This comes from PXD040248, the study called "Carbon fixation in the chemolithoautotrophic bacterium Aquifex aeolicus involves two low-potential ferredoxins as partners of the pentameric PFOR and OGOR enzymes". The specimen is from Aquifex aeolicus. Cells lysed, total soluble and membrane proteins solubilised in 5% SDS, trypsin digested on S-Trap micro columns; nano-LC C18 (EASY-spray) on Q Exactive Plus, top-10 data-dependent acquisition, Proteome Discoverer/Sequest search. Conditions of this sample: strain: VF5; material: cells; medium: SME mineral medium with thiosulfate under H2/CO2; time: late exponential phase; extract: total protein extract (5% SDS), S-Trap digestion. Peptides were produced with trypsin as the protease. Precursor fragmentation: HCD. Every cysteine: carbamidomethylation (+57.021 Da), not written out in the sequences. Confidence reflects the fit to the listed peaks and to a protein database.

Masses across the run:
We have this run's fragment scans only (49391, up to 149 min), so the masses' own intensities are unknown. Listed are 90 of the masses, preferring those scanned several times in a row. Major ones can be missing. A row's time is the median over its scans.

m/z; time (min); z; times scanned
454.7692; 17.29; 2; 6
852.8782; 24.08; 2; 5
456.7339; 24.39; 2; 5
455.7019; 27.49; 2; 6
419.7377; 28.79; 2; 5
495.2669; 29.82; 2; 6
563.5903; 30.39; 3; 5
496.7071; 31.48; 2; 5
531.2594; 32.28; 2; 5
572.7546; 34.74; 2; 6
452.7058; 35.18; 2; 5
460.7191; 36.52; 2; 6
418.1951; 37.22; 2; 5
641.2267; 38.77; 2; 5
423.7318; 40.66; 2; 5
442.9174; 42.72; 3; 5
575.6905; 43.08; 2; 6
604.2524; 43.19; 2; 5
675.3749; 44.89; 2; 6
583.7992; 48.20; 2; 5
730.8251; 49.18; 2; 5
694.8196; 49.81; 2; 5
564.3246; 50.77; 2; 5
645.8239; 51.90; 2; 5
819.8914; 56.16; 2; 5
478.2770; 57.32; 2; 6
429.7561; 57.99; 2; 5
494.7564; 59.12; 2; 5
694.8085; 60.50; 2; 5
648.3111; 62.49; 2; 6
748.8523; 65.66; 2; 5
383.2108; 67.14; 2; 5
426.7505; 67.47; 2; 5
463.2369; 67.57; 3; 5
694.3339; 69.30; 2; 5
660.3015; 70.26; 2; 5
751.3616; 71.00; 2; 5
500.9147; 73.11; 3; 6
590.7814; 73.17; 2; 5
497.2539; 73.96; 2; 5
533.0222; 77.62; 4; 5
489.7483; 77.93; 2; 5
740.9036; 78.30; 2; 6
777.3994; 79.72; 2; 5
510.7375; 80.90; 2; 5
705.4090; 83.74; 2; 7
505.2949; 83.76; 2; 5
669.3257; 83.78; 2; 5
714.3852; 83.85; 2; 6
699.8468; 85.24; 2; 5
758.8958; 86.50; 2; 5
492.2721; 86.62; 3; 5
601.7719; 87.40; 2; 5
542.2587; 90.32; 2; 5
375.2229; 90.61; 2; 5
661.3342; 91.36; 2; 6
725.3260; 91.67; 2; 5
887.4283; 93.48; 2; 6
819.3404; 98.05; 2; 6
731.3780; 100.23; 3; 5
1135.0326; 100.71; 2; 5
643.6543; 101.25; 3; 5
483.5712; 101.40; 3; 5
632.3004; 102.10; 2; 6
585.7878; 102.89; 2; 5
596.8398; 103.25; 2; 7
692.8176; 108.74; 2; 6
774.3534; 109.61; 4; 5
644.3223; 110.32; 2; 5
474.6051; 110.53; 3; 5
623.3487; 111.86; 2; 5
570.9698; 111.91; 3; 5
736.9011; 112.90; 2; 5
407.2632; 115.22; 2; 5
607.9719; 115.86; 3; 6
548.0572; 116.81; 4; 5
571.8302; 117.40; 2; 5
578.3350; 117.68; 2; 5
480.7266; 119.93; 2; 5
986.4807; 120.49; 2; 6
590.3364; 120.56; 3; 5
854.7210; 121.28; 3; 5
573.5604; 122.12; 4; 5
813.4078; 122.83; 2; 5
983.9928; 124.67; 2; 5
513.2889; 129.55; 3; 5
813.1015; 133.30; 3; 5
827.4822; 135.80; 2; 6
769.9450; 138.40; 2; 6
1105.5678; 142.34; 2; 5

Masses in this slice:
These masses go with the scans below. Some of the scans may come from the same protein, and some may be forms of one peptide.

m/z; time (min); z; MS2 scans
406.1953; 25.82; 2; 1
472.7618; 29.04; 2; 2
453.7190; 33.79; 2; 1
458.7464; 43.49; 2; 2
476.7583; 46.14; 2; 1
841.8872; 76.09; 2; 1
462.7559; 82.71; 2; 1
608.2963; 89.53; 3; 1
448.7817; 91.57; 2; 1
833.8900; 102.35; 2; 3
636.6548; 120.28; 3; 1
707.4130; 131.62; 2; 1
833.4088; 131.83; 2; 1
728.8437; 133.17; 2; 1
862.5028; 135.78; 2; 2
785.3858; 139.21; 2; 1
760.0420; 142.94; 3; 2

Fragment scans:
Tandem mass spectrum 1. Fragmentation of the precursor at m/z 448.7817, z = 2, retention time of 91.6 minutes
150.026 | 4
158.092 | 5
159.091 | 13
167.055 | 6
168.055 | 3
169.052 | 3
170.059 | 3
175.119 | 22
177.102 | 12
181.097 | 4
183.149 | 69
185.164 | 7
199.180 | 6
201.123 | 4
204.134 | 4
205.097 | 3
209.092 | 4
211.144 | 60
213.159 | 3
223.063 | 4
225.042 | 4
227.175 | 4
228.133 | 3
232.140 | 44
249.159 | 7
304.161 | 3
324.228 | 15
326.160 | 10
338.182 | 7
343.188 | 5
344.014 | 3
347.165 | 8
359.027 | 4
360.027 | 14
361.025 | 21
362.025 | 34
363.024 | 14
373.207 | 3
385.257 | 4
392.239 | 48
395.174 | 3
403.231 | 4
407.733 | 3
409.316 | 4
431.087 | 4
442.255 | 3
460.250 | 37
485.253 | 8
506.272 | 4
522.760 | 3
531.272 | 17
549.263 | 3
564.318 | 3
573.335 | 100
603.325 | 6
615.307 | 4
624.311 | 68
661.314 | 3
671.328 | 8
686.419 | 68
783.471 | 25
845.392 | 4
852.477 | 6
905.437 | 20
Sequence: LPIIIDGR
Reliability: 99%
From: UDP-glucose 6-dehydrogenase (nsd, O66443)
Marked peaks: 573.335 is y5, 183.149 is a2, 686.419 is y6, 211.144 is b2, 392.239 is y7^2, 232.140 is y2, 460.250 is y4, 783.471 is y7, 175.119 is y1, 324.228 is b3, 347.165 is y3, 199.180 is int. II-28, 158.092 is y1-17, 227.175 is int. II

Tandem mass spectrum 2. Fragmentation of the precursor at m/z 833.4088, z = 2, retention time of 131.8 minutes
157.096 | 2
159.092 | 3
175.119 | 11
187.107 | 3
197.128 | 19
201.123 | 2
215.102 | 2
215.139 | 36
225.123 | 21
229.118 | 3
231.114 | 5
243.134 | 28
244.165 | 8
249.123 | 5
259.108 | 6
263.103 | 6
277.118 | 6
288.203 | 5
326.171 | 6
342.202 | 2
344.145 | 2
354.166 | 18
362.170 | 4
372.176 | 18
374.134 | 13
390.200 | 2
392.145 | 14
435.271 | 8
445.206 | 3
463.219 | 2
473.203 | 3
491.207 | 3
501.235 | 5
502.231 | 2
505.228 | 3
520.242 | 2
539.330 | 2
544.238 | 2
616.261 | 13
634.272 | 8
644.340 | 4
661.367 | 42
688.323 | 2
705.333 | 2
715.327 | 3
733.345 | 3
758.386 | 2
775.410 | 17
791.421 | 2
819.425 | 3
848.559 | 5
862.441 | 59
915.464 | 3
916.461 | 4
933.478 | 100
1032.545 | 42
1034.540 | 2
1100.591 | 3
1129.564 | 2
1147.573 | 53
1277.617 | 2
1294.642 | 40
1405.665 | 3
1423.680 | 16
Sequence: ELEFDVASNPEFLR
Reliability: 99%
From: UDP-glucose 6-dehydrogenase (nsd, O66443)
Marked peaks: 933.478 is y8, 862.441 is y7, 1147.573 is y10, 661.367 is y5, 1032.545 is y9, 1294.642 is y11, 215.139 is a2, 243.134 is b2, 225.123 is b2-18, 354.166 is b3-18, 372.176 is b3, 775.410 is y6, 1423.680 is y12, 392.145 is int. EFD, 616.261 is b5-18, 374.134 is int. EFD-18, 175.119 is y1, 435.271 is y3, 634.272 is b5, 259.108 is int. EF-18, 277.118 is int. EF, 263.103 is int. FD, 249.123 is int. EF-28, 288.203 is y2, 501.235 is b4-18, 644.340 is y5-17, 362.170 is int. FDV, 505.228 is int. LEFD, 1405.665 is y12-18, 733.345 is b6, 187.107 is int. DV-28, 715.327 is b6-18, 915.464 is y8-18, 215.102 is int. DV, 1277.617 is y11-17, 1129.564 is y10-18, 390.200 is int. LEF, 758.386 is y6-17
Probable second peptide in the scan: KFEDISVPLAPLLPK/2 at m/z 833.99, with 244.165 is y2, 520.242 is b4, 819.425 is b7, 848.559 is y8, 1100.591 is b10

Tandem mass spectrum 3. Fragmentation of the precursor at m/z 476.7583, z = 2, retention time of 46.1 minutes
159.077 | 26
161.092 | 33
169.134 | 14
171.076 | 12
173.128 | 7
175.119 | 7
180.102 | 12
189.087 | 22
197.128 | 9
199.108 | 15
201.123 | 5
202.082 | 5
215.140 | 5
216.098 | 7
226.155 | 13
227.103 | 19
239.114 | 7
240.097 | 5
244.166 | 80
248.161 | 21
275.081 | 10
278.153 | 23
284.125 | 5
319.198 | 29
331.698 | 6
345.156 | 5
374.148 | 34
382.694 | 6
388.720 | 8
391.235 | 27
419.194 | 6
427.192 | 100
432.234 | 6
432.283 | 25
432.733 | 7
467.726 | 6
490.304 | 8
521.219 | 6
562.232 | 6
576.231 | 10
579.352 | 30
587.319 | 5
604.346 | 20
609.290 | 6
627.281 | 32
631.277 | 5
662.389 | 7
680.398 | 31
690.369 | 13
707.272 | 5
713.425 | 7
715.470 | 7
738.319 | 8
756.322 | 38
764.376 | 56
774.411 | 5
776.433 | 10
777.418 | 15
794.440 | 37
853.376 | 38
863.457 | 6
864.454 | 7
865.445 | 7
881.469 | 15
Sequence: ASNTFLATK
Reliability: 99%
From: UDP-glucose 6-dehydrogenase (nsd, O66443)
Marked peaks: 794.440 is y7, 680.398 is y6, 579.352 is y5, 319.198 is y3, 159.077 is b2, 432.283 is y4, 248.161 is y2, 777.418 is y7-17, 881.469 is y8, 776.433 is y7-18, 388.720 is y7-18^2, 864.454 is y8-17, 662.389 is y6-18, 863.457 is y8-18, 432.234 is y8-18^2, 331.698 is y6-18^2

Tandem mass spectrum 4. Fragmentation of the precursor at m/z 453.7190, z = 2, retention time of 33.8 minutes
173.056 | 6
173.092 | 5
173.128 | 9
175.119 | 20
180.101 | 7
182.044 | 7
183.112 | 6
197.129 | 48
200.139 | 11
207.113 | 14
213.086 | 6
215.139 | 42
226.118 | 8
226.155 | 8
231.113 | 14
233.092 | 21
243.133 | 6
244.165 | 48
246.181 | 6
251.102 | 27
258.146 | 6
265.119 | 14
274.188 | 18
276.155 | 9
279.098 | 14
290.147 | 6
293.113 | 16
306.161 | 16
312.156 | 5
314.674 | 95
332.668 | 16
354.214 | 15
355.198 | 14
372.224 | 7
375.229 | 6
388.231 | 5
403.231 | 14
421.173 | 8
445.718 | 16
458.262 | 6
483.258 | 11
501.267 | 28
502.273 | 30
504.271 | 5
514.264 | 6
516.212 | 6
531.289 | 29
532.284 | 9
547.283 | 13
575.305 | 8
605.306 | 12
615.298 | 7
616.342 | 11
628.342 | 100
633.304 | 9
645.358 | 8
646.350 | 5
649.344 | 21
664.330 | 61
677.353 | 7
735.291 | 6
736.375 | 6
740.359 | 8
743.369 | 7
Sequence: YDPQEVR
Reliability: 99%
From: UDP-glucose 6-dehydrogenase (nsd, O66443)
Marked peaks: 628.342 is y5, 314.674 is y5^2, 531.289 is y4, 251.102 is a2, 175.119 is y1, 274.188 is y2, 306.161 is y5-17^2, 403.231 is y3, 279.098 is b2, 743.369 is y6, 514.264 is y4-17

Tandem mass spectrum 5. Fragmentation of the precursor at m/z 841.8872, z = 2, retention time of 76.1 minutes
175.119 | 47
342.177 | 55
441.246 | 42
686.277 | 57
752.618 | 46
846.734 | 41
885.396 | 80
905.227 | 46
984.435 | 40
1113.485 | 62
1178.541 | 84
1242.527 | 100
Sequence: VGANVEEVAQGM(ox)GYDK
Reliability: 90%
From: UDP-glucose 6-dehydrogenase (nsd, O66443)
Marked peaks: 1242.527 is y11, 1113.485 is y10, 686.277 is y6, 342.177 is b4, 441.246 is b5, 984.435 is y9

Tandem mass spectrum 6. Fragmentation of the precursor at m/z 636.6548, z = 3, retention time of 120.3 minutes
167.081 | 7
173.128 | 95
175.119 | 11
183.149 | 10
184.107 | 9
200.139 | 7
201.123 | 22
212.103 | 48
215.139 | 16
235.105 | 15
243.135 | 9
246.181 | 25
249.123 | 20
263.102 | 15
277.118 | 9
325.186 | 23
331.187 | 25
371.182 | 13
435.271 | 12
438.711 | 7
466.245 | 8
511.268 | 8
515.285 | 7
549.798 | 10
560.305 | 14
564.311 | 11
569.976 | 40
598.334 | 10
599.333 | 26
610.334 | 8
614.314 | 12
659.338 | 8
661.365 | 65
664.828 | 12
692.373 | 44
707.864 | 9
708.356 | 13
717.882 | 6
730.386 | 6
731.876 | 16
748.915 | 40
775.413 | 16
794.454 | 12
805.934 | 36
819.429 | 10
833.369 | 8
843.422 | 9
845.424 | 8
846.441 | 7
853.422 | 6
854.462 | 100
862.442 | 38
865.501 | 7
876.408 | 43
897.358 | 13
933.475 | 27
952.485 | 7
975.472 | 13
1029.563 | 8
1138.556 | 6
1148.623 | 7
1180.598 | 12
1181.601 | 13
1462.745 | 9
Against scan 2, this peptide measures about 242.14 Da heavier. Recurring here: that scan's y1, y3, y5, y6, y7 and y8. Moved by the same mass: scan 2's b3 to 614.314 (b5 here), b5 to 876.408 (b7 here), b6 to 975.472 (b8 here).
Sequence: NKELEFDVASNPEFLR
Reliability: 99%
From: UDP-glucose 6-dehydrogenase (nsd, O66443)
Marked peaks: 661.365 is y5, 876.408 is b7, 862.442 is y7, 933.475 is y8, 331.187 is y5^2, 775.413 is y6, 975.472 is b8, 435.271 is y3, 614.314 is b5, 175.119 is y1, 564.311 is y4, 845.424 is y7-17, 438.711 is b7^2

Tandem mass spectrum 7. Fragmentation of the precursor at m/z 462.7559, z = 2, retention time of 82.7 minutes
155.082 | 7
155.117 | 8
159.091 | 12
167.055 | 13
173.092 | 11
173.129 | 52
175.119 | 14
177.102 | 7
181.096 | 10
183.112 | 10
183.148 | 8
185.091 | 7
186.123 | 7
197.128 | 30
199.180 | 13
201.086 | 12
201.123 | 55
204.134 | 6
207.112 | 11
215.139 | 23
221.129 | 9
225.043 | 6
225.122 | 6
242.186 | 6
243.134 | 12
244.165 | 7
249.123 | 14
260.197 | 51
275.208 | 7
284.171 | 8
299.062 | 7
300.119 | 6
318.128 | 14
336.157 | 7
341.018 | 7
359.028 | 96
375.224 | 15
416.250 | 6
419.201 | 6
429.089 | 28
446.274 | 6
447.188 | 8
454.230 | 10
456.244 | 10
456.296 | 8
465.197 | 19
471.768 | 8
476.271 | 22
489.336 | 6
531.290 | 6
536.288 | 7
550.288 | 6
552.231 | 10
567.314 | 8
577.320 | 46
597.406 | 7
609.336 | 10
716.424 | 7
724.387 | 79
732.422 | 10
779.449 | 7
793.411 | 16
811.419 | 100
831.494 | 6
Sequence: LSFTTDIK
Reliability: 99%
From: UDP-glucose 6-dehydrogenase (nsd, O66443)
Marked peaks: 811.419 is y7, 724.387 is y6, 201.123 is b2, 173.129 is a2, 260.197 is y2, 577.320 is y5, 476.271 is y4, 465.197 is int. FTTD, 793.411 is y7-18, 375.224 is y3, 318.128 is int. TTD, 249.123 is int. FT, 183.112 is b2-18, 221.129 is int. FT-28, 336.157 is int. SFT, 242.186 is y2-18, 550.288 is b5, 300.119 is int. TTD-18

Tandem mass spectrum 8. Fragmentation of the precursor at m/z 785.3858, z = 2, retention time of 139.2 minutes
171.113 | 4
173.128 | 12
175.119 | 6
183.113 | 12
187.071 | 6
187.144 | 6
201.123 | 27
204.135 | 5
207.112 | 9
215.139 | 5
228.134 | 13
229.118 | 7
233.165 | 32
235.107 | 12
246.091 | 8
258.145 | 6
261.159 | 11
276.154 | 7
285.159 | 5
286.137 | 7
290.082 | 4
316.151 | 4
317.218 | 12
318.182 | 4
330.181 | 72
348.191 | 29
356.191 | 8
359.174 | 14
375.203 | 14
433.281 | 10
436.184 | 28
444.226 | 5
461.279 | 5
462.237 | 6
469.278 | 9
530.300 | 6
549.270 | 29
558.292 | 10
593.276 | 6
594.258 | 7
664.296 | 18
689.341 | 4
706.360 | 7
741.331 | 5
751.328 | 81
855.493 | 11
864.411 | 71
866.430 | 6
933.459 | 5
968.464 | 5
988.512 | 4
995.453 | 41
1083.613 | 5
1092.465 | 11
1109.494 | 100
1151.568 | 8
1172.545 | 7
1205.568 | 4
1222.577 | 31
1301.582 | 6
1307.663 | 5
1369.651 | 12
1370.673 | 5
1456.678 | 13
Sequence: ISFINMISDLCEK
Reliability: 99%
From: UDP-glucose 6-dehydrogenase (nsd, O66443)
Marked peaks: 1109.494 is y9, 751.328 is y6, 330.181 is b3-18, 864.411 is y7, 995.453 is y8, 233.165 is int. FI-28, 1222.577 is y10, 549.270 is y4, 348.191 is b3, 436.184 is y3, 201.123 is b2, 664.296 is y5, 375.203 is int. FIN, 359.174 is int. INM, 228.134 is int. IN, 1456.678 is y12, 1369.651 is y11, 183.113 is b2-18, 235.107 is int. SF, 173.128 is a2, 1092.465 is y9-17, 261.159 is int. FI, 433.281 is a4, 558.292 is b5-17, 207.112 is int. SF-28, 246.091 is int. NM, 706.360 is b6, 229.118 is int. DL, 276.154 is y2, 258.145 is y2-18, 462.237 is int. SFIN, 461.279 is b4, 316.151 is int. ISD, 290.082 is int. CE

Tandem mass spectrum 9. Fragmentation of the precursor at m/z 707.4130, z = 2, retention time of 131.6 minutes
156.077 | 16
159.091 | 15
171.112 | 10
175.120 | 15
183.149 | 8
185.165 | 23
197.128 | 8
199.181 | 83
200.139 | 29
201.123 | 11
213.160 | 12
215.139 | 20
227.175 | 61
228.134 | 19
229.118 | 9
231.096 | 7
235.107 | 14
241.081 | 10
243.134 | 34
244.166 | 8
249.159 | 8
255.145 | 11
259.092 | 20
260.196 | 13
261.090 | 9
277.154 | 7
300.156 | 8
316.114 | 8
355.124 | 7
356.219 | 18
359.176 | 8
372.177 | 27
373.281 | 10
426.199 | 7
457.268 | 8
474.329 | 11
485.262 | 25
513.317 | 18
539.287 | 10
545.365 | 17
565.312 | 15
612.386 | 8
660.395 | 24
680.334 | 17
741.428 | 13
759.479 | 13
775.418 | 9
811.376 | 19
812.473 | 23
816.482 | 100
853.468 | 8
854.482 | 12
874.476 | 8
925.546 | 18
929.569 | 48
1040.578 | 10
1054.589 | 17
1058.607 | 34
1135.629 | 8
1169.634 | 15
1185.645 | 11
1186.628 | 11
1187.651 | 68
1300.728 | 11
Sequence: ILEELGVDATILK
Reliability: 99%
From: UDP-glucose 6-dehydrogenase (nsd, O66443)
Marked peaks: 816.482 is y8, 199.181 is a2, 1187.651 is y11, 227.175 is b2, 929.569 is y9, 1058.607 is y10, 243.134 is int. LE, 372.177 is int. LEE, 485.262 is b4, 660.395 is y6, 215.139 is int. TI, 259.092 is int. EE, 356.219 is b3, 545.365 is y5, 1169.634 is y11-18, 260.196 is y2, 474.329 is y4, 1300.728 is y12, 171.112 is int. LG, 373.281 is y3, 241.081 is int. EE-18, 457.268 is a4, 300.156 is int. ELG, 197.128 is int. TI-18, 231.096 is int. EE-28
Probable second peptide in the scan: NLMELAEVPQLR/2 at m/z 706.88, with 175.120 is y1, 228.134 is b2, 359.176 is b3, 513.317 is y4, 612.386 is y5, 741.428 is y6, 925.546 is y8, 1054.589 is y9

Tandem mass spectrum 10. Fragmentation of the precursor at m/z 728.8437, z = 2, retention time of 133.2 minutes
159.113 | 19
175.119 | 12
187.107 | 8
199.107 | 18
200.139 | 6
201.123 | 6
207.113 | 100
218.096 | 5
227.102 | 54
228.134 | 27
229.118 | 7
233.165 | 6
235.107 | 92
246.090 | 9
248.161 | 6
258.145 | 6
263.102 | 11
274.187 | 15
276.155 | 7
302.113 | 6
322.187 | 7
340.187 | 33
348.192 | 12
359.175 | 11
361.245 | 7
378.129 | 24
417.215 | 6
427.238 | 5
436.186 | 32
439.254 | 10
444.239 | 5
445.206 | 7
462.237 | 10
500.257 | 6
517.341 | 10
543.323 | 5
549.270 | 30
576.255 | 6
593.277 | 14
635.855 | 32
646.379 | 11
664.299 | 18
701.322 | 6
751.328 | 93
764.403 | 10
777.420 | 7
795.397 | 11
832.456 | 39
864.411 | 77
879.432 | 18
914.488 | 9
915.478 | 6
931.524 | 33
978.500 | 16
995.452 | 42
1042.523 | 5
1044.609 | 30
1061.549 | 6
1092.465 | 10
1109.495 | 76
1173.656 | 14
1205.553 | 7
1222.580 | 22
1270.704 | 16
Compared with scan 8, the neutral mass is about 113.08 Da lighter. Shared peaks include that scan's y3, y4, y5, y6, y7, y8, y9 and y10. Shifted by that mass: that scan's b3 to 235.107 (b2 here), b4 to 348.192 (b3 here), b6 to 593.277 (b5 here).
Sequence: SFINMISDLCEK
Reliability: 99%
From: UDP-glucose 6-dehydrogenase (nsd, O66443)
Marked peaks: 207.113 is a2, 751.328 is y6, 235.107 is b2, 864.411 is y7, 1109.495 is y9, 995.452 is y8, 436.186 is y3, 549.270 is y4, 228.134 is int. IN, 1222.580 is y10, 664.299 is y5, 593.277 is b5, 348.192 is b3, 359.175 is int. INM, 1092.465 is y9-17, 462.237 is b4, 246.090 is int. NM, 1205.553 is y10-17, 276.155 is y2, 445.206 is b4-17, 229.118 is int. DL, 201.123 is int. IS, 258.145 is y2-18, 200.139 is int. IN-28, 218.096 is int. NM-28

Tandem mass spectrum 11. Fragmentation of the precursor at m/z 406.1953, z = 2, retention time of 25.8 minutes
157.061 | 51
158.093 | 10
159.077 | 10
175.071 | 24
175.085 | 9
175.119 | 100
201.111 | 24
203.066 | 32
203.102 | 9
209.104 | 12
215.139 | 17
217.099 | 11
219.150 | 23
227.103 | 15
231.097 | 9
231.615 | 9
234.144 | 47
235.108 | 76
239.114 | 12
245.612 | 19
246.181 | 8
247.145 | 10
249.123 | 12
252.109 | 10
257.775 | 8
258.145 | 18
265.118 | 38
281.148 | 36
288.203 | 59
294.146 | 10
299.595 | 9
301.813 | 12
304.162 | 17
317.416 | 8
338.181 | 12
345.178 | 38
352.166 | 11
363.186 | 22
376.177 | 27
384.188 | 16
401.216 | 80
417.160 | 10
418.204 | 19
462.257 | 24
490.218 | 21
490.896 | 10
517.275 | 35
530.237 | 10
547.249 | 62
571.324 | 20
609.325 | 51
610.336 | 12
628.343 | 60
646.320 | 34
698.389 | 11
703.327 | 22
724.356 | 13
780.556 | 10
Sequence: SDFVESK
Reliability: 98%
From: Putative restriction endonuclease domain-containing protein (aq_1194, O67253)
Marked peaks: 609.325 is y5, 234.144 is y2, 345.178 is y3-18, 203.066 is b2, 175.071 is a2, 462.257 is y4, 363.186 is y3, 724.356 is y6

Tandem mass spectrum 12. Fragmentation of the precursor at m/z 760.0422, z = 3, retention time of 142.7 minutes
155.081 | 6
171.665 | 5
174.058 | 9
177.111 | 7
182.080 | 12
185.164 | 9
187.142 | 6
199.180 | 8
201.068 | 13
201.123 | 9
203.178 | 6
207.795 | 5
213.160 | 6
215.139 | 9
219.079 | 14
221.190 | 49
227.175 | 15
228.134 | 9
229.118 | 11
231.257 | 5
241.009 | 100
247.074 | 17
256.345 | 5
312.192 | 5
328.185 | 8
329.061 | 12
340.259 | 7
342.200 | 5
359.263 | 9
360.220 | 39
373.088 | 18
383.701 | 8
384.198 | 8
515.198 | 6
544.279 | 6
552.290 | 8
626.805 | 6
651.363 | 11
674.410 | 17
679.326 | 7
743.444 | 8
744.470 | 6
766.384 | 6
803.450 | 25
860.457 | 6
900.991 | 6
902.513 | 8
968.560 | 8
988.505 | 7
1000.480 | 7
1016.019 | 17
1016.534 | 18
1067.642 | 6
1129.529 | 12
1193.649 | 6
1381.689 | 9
Sequence: no reliable match

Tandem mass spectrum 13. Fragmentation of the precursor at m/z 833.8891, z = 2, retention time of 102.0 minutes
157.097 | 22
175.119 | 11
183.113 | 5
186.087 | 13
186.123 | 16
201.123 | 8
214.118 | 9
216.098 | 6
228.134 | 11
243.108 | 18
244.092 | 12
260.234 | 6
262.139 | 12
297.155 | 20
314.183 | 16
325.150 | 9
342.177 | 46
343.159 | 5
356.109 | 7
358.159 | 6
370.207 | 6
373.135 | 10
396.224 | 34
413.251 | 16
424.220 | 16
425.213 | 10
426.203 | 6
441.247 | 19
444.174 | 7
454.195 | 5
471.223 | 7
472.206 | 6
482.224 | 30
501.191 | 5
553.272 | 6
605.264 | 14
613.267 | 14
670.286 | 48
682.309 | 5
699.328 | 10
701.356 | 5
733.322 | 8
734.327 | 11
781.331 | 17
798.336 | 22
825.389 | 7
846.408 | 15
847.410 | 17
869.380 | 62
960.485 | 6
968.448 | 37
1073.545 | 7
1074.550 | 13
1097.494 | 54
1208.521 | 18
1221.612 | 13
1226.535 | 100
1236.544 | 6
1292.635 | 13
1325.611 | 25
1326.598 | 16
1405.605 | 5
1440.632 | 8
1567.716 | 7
Compared with scan 5, the neutral mass is about 16.00 Da lighter. Shared peaks include that scan's b4 and b5. Moved by the same mass: that scan's y6 to 670.286, y9 to 968.448, y10 to 1097.494, y11 to 1226.535.
Sequence: VGANVEEVAQGMGYDK
Reliability: 99%
From: UDP-glucose 6-dehydrogenase (nsd, O66443)
Marked peaks: 1226.535 is y11, 869.380 is y8, 1097.494 is y10, 670.286 is y6, 342.177 is b4, 968.448 is y9, 482.224 is y4, 1325.611 is y12, 157.097 is b2, 441.247 is b5, 243.108 is int. GAN, 1208.521 is y11-18, 314.183 is a4, 424.220 is b5-17, 186.123 is int. NV-28, 413.251 is a5, 613.267 is y5, 605.264 is y11-17^2, 186.087 is int. AN, 262.139 is y2, 228.134 is b3, 699.328 is b7, 214.118 is int. NV, 325.150 is b4-17, 1567.716 is y15, 472.206 is int. NVEE, 358.159 is int. VEE, 682.309 is b7-17, 343.159 is int. NVE
Probable second peptide in the scan: NEEAFNLLQSDNNR/2 at m/z 832.38, with 175.119 is y1, 244.092 is b2, 373.135 is b3, 444.174 is b4, 733.322 is y6, 846.408 is y7

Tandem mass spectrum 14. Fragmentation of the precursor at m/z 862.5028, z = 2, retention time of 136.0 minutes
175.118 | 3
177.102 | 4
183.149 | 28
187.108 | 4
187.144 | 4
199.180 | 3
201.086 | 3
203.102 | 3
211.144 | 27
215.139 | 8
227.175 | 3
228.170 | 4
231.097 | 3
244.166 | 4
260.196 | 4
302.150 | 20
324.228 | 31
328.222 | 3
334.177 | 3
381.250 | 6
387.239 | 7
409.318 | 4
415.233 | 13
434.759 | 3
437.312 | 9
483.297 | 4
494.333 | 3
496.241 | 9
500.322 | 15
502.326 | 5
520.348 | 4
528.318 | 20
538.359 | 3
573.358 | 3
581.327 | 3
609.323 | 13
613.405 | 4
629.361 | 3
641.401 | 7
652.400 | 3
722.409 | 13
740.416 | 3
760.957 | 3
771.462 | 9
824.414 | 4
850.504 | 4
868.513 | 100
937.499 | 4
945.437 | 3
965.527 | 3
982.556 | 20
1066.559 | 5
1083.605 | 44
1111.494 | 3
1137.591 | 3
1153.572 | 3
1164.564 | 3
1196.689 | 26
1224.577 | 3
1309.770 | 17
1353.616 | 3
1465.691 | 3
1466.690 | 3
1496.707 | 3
Sequence: GFPILITNPPTAEIIK
Reliability: 99%
From: UDP-glucose 6-dehydrogenase (nsd, O66443)
Marked peaks: 868.513 is y8, 1083.605 is y10, 324.228 is int. PIL, 183.149 is int. PI-28, 211.144 is int. PI, 1196.689 is y11, 302.150 is b3, 982.556 is y9, 528.318 is b5, 1309.770 is y12, 500.322 is a5, 415.233 is b4, 609.323 is int. PPTAEI, 496.241 is int. PPTAE, 771.462 is y7, 437.312 is int. PILI, 215.139 is int. IT, 641.401 is b6, 387.239 is a4, 502.326 is y4, 850.504 is y8-18, 187.144 is int. IT-28, 613.405 is a6, 177.102 is a2, 260.196 is y2, 227.175 is int. IL, 199.180 is int. IL-28, 573.358 is y5, 434.759 is y8^2, 652.400 is int. PILITN, 538.359 is int. PILIT, 328.222 is int. LIT, 965.527 is y9-17, 201.086 is int. AE

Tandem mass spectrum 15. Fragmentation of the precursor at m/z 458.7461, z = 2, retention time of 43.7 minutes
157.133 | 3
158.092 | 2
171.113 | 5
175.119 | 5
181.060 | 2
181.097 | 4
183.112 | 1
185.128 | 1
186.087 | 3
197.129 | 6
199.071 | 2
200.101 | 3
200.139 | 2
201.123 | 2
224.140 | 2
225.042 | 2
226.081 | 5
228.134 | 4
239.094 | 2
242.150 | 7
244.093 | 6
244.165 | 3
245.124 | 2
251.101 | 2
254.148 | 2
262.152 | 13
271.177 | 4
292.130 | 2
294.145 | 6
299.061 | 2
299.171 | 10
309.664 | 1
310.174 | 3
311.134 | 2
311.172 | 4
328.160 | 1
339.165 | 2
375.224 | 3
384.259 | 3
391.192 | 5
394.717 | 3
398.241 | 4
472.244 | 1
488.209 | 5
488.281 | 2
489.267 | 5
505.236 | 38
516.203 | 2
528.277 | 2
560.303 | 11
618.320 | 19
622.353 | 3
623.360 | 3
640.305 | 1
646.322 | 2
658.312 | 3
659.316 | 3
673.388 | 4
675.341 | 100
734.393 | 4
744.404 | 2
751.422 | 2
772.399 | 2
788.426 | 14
Sequence: GALGINESR
Reliability: 99%
From: UDP-glucose 6-dehydrogenase (nsd, O66443)
Marked peaks: 675.341 is y6, 505.236 is y4, 618.320 is y5, 788.426 is y7, 262.152 is y2, 299.171 is b4, 242.150 is b3, 171.113 is int. LG, 175.119 is y1, 488.209 is y4-17, 391.192 is y3, 228.134 is int. IN, 271.177 is a4, 398.241 is int. LGIN, 394.717 is y7^2, 658.312 is y6-17, 157.133 is int. AL-28, 200.139 is int. IN-28, 158.092 is y1-17, 245.124 is y2-17, 224.140 is b3-18, 185.128 is int. AL, 309.664 is y5^2
Probable second peptide in the scan: ENIANLDK/2 at m/z 458.74, with 244.093 is b2, 375.224 is y3, 489.267 is y4, 560.303 is y5, 673.388 is y6

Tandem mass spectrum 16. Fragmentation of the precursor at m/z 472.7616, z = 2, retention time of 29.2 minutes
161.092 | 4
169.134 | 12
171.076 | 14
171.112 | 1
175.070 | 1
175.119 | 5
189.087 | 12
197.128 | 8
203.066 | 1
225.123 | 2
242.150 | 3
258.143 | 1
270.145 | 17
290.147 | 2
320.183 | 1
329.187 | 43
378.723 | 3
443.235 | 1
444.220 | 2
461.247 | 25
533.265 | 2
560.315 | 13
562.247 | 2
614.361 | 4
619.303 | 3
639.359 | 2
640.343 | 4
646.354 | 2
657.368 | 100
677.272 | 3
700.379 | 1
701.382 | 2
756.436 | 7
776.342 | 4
Sequence: STVPVGTQR
Reliability: 99%
From: UDP-glucose 6-dehydrogenase (nsd, O66443)
Marked peaks: 657.368 is y6, 329.187 is y6^2, 461.247 is y4, 270.145 is b3-18, 171.076 is b2-18, 560.315 is y5, 189.087 is b2, 169.134 is int. VP-28, 197.128 is int. VP, 756.436 is y7, 175.119 is y1, 640.343 is y6-17, 161.092 is a2, 378.723 is y7^2, 639.359 is y6-18, 444.220 is y4-17, 320.183 is y6-18^2, 258.143 is int. VGT, 443.235 is y4-18

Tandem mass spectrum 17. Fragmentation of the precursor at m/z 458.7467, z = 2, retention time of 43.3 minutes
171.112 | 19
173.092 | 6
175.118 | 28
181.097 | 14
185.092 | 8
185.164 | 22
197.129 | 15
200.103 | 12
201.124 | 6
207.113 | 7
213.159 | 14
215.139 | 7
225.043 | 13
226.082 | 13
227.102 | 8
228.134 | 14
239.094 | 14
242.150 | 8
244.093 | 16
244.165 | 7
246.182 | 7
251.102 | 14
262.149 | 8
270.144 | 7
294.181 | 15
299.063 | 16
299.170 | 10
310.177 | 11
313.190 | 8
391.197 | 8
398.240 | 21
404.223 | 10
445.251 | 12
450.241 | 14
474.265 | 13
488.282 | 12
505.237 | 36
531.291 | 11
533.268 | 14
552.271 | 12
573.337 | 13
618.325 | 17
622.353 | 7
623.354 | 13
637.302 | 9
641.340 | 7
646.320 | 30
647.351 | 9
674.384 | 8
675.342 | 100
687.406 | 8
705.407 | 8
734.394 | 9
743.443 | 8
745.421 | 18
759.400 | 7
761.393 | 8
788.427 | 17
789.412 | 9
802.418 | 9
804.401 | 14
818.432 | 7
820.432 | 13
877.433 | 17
Same precursor as scan 15 and at about the same time. Recurring here: that scan's b4, y1, y2, y3, y4, y5, y6 and y7.
Sequence: GALGINESR
Reliability: 99%
From: UDP-glucose 6-dehydrogenase (nsd, O66443)
Marked peaks: 675.342 is y6, 505.237 is y4, 175.118 is y1, 398.240 is int. LGIN, 618.325 is y5, 788.427 is y7, 450.241 is prec-17^2, 299.170 is b4, 262.149 is y2, 391.197 is y3, 242.150 is b3

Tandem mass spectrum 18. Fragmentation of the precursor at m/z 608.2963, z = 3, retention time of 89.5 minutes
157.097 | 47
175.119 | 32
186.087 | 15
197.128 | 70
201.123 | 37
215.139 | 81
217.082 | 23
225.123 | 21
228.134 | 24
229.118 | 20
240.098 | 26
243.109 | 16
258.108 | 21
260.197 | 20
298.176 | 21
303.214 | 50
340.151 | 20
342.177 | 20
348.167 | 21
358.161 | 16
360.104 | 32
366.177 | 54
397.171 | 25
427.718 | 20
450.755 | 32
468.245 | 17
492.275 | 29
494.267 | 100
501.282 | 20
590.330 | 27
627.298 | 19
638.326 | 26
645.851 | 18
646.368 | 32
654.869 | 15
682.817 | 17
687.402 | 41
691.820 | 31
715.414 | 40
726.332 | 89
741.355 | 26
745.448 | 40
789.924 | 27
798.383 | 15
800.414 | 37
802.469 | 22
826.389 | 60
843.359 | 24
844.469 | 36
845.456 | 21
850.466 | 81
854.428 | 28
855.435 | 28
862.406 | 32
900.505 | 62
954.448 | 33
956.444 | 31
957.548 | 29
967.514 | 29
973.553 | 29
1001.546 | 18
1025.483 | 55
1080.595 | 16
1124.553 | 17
Relative to scan 13, this peptide measures about 156.10 Da heavier. Recurring here: that scan's b2, b3 and b4. Moved by the same mass: that scan's y4 to 638.326 (y5 here), y6 to 826.389 (y7 here), y8 to 1025.483 (y9 here), y9 to 1124.553 (y10 here).
Sequence: VGANVEEVAQGMGYDKR
Reliability: 99%
From: UDP-glucose 6-dehydrogenase (nsd, O66443)
Marked peaks: 826.389 is y7, 1025.483 is y9, 303.214 is y2, 157.097 is b2, 954.448 is y8, 862.406 is y16^2, 175.119 is y1, 691.820 is y12^2, 638.326 is y5, 741.355 is y13^2, 228.134 is b3, 340.151 is int. VEE-18, 342.177 is b4, 627.298 is y11^2, 1124.553 is y10, 682.817 is y12-18^2, 358.161 is int. VEE, 243.109 is int. GAN
Probable second peptide in the scan: DLHYAQDLIK/2 at m/z 608.32, with 229.118 is b2, 260.197 is y2, 366.177 is b3, 687.402 is y6, 843.359 is b7, 850.466 is y7, 956.444 is b8

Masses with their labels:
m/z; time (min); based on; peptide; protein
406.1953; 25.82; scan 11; SDFVESK; Putative restriction endonuclease domain-containing protein (O67253)
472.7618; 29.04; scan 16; STVPVGTQR; nsd
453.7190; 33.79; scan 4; YDPQEVR; nsd
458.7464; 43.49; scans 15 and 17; GALGINESR; nsd
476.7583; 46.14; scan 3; ASNTFLATK; nsd
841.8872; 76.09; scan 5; VGANVEEVAQGM(ox)GYDK; nsd
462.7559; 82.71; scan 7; LSFTTDIK; nsd
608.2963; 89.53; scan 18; VGANVEEVAQGMGYDKR; nsd
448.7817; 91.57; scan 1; LPIIIDGR; nsd
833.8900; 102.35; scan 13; VGANVEEVAQGMGYDK; nsd
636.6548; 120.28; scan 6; NKELEFDVASNPEFLR; nsd
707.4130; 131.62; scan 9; ILEELGVDATILK; nsd
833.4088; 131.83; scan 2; ELEFDVASNPEFLR; nsd
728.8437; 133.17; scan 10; SFINMISDLCEK; nsd
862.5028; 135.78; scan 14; GFPILITNPPTAEIIK; nsd
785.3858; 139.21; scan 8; ISFINMISDLCEK; nsd
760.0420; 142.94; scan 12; unknown; -

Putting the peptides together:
- Scans 1, 2, 3, 4, 5, 6, 7, 8, 9, 10, 13, 14, 15, 16, 17 and 18: 14 peptides of UDP-glucose 6-dehydrogenase (nsd, O66443). These scans cover residues 64-71, 120-128, 140-155, 193-208, 210-248, 275-296, 409-416 and 419-425 of its 437 residues.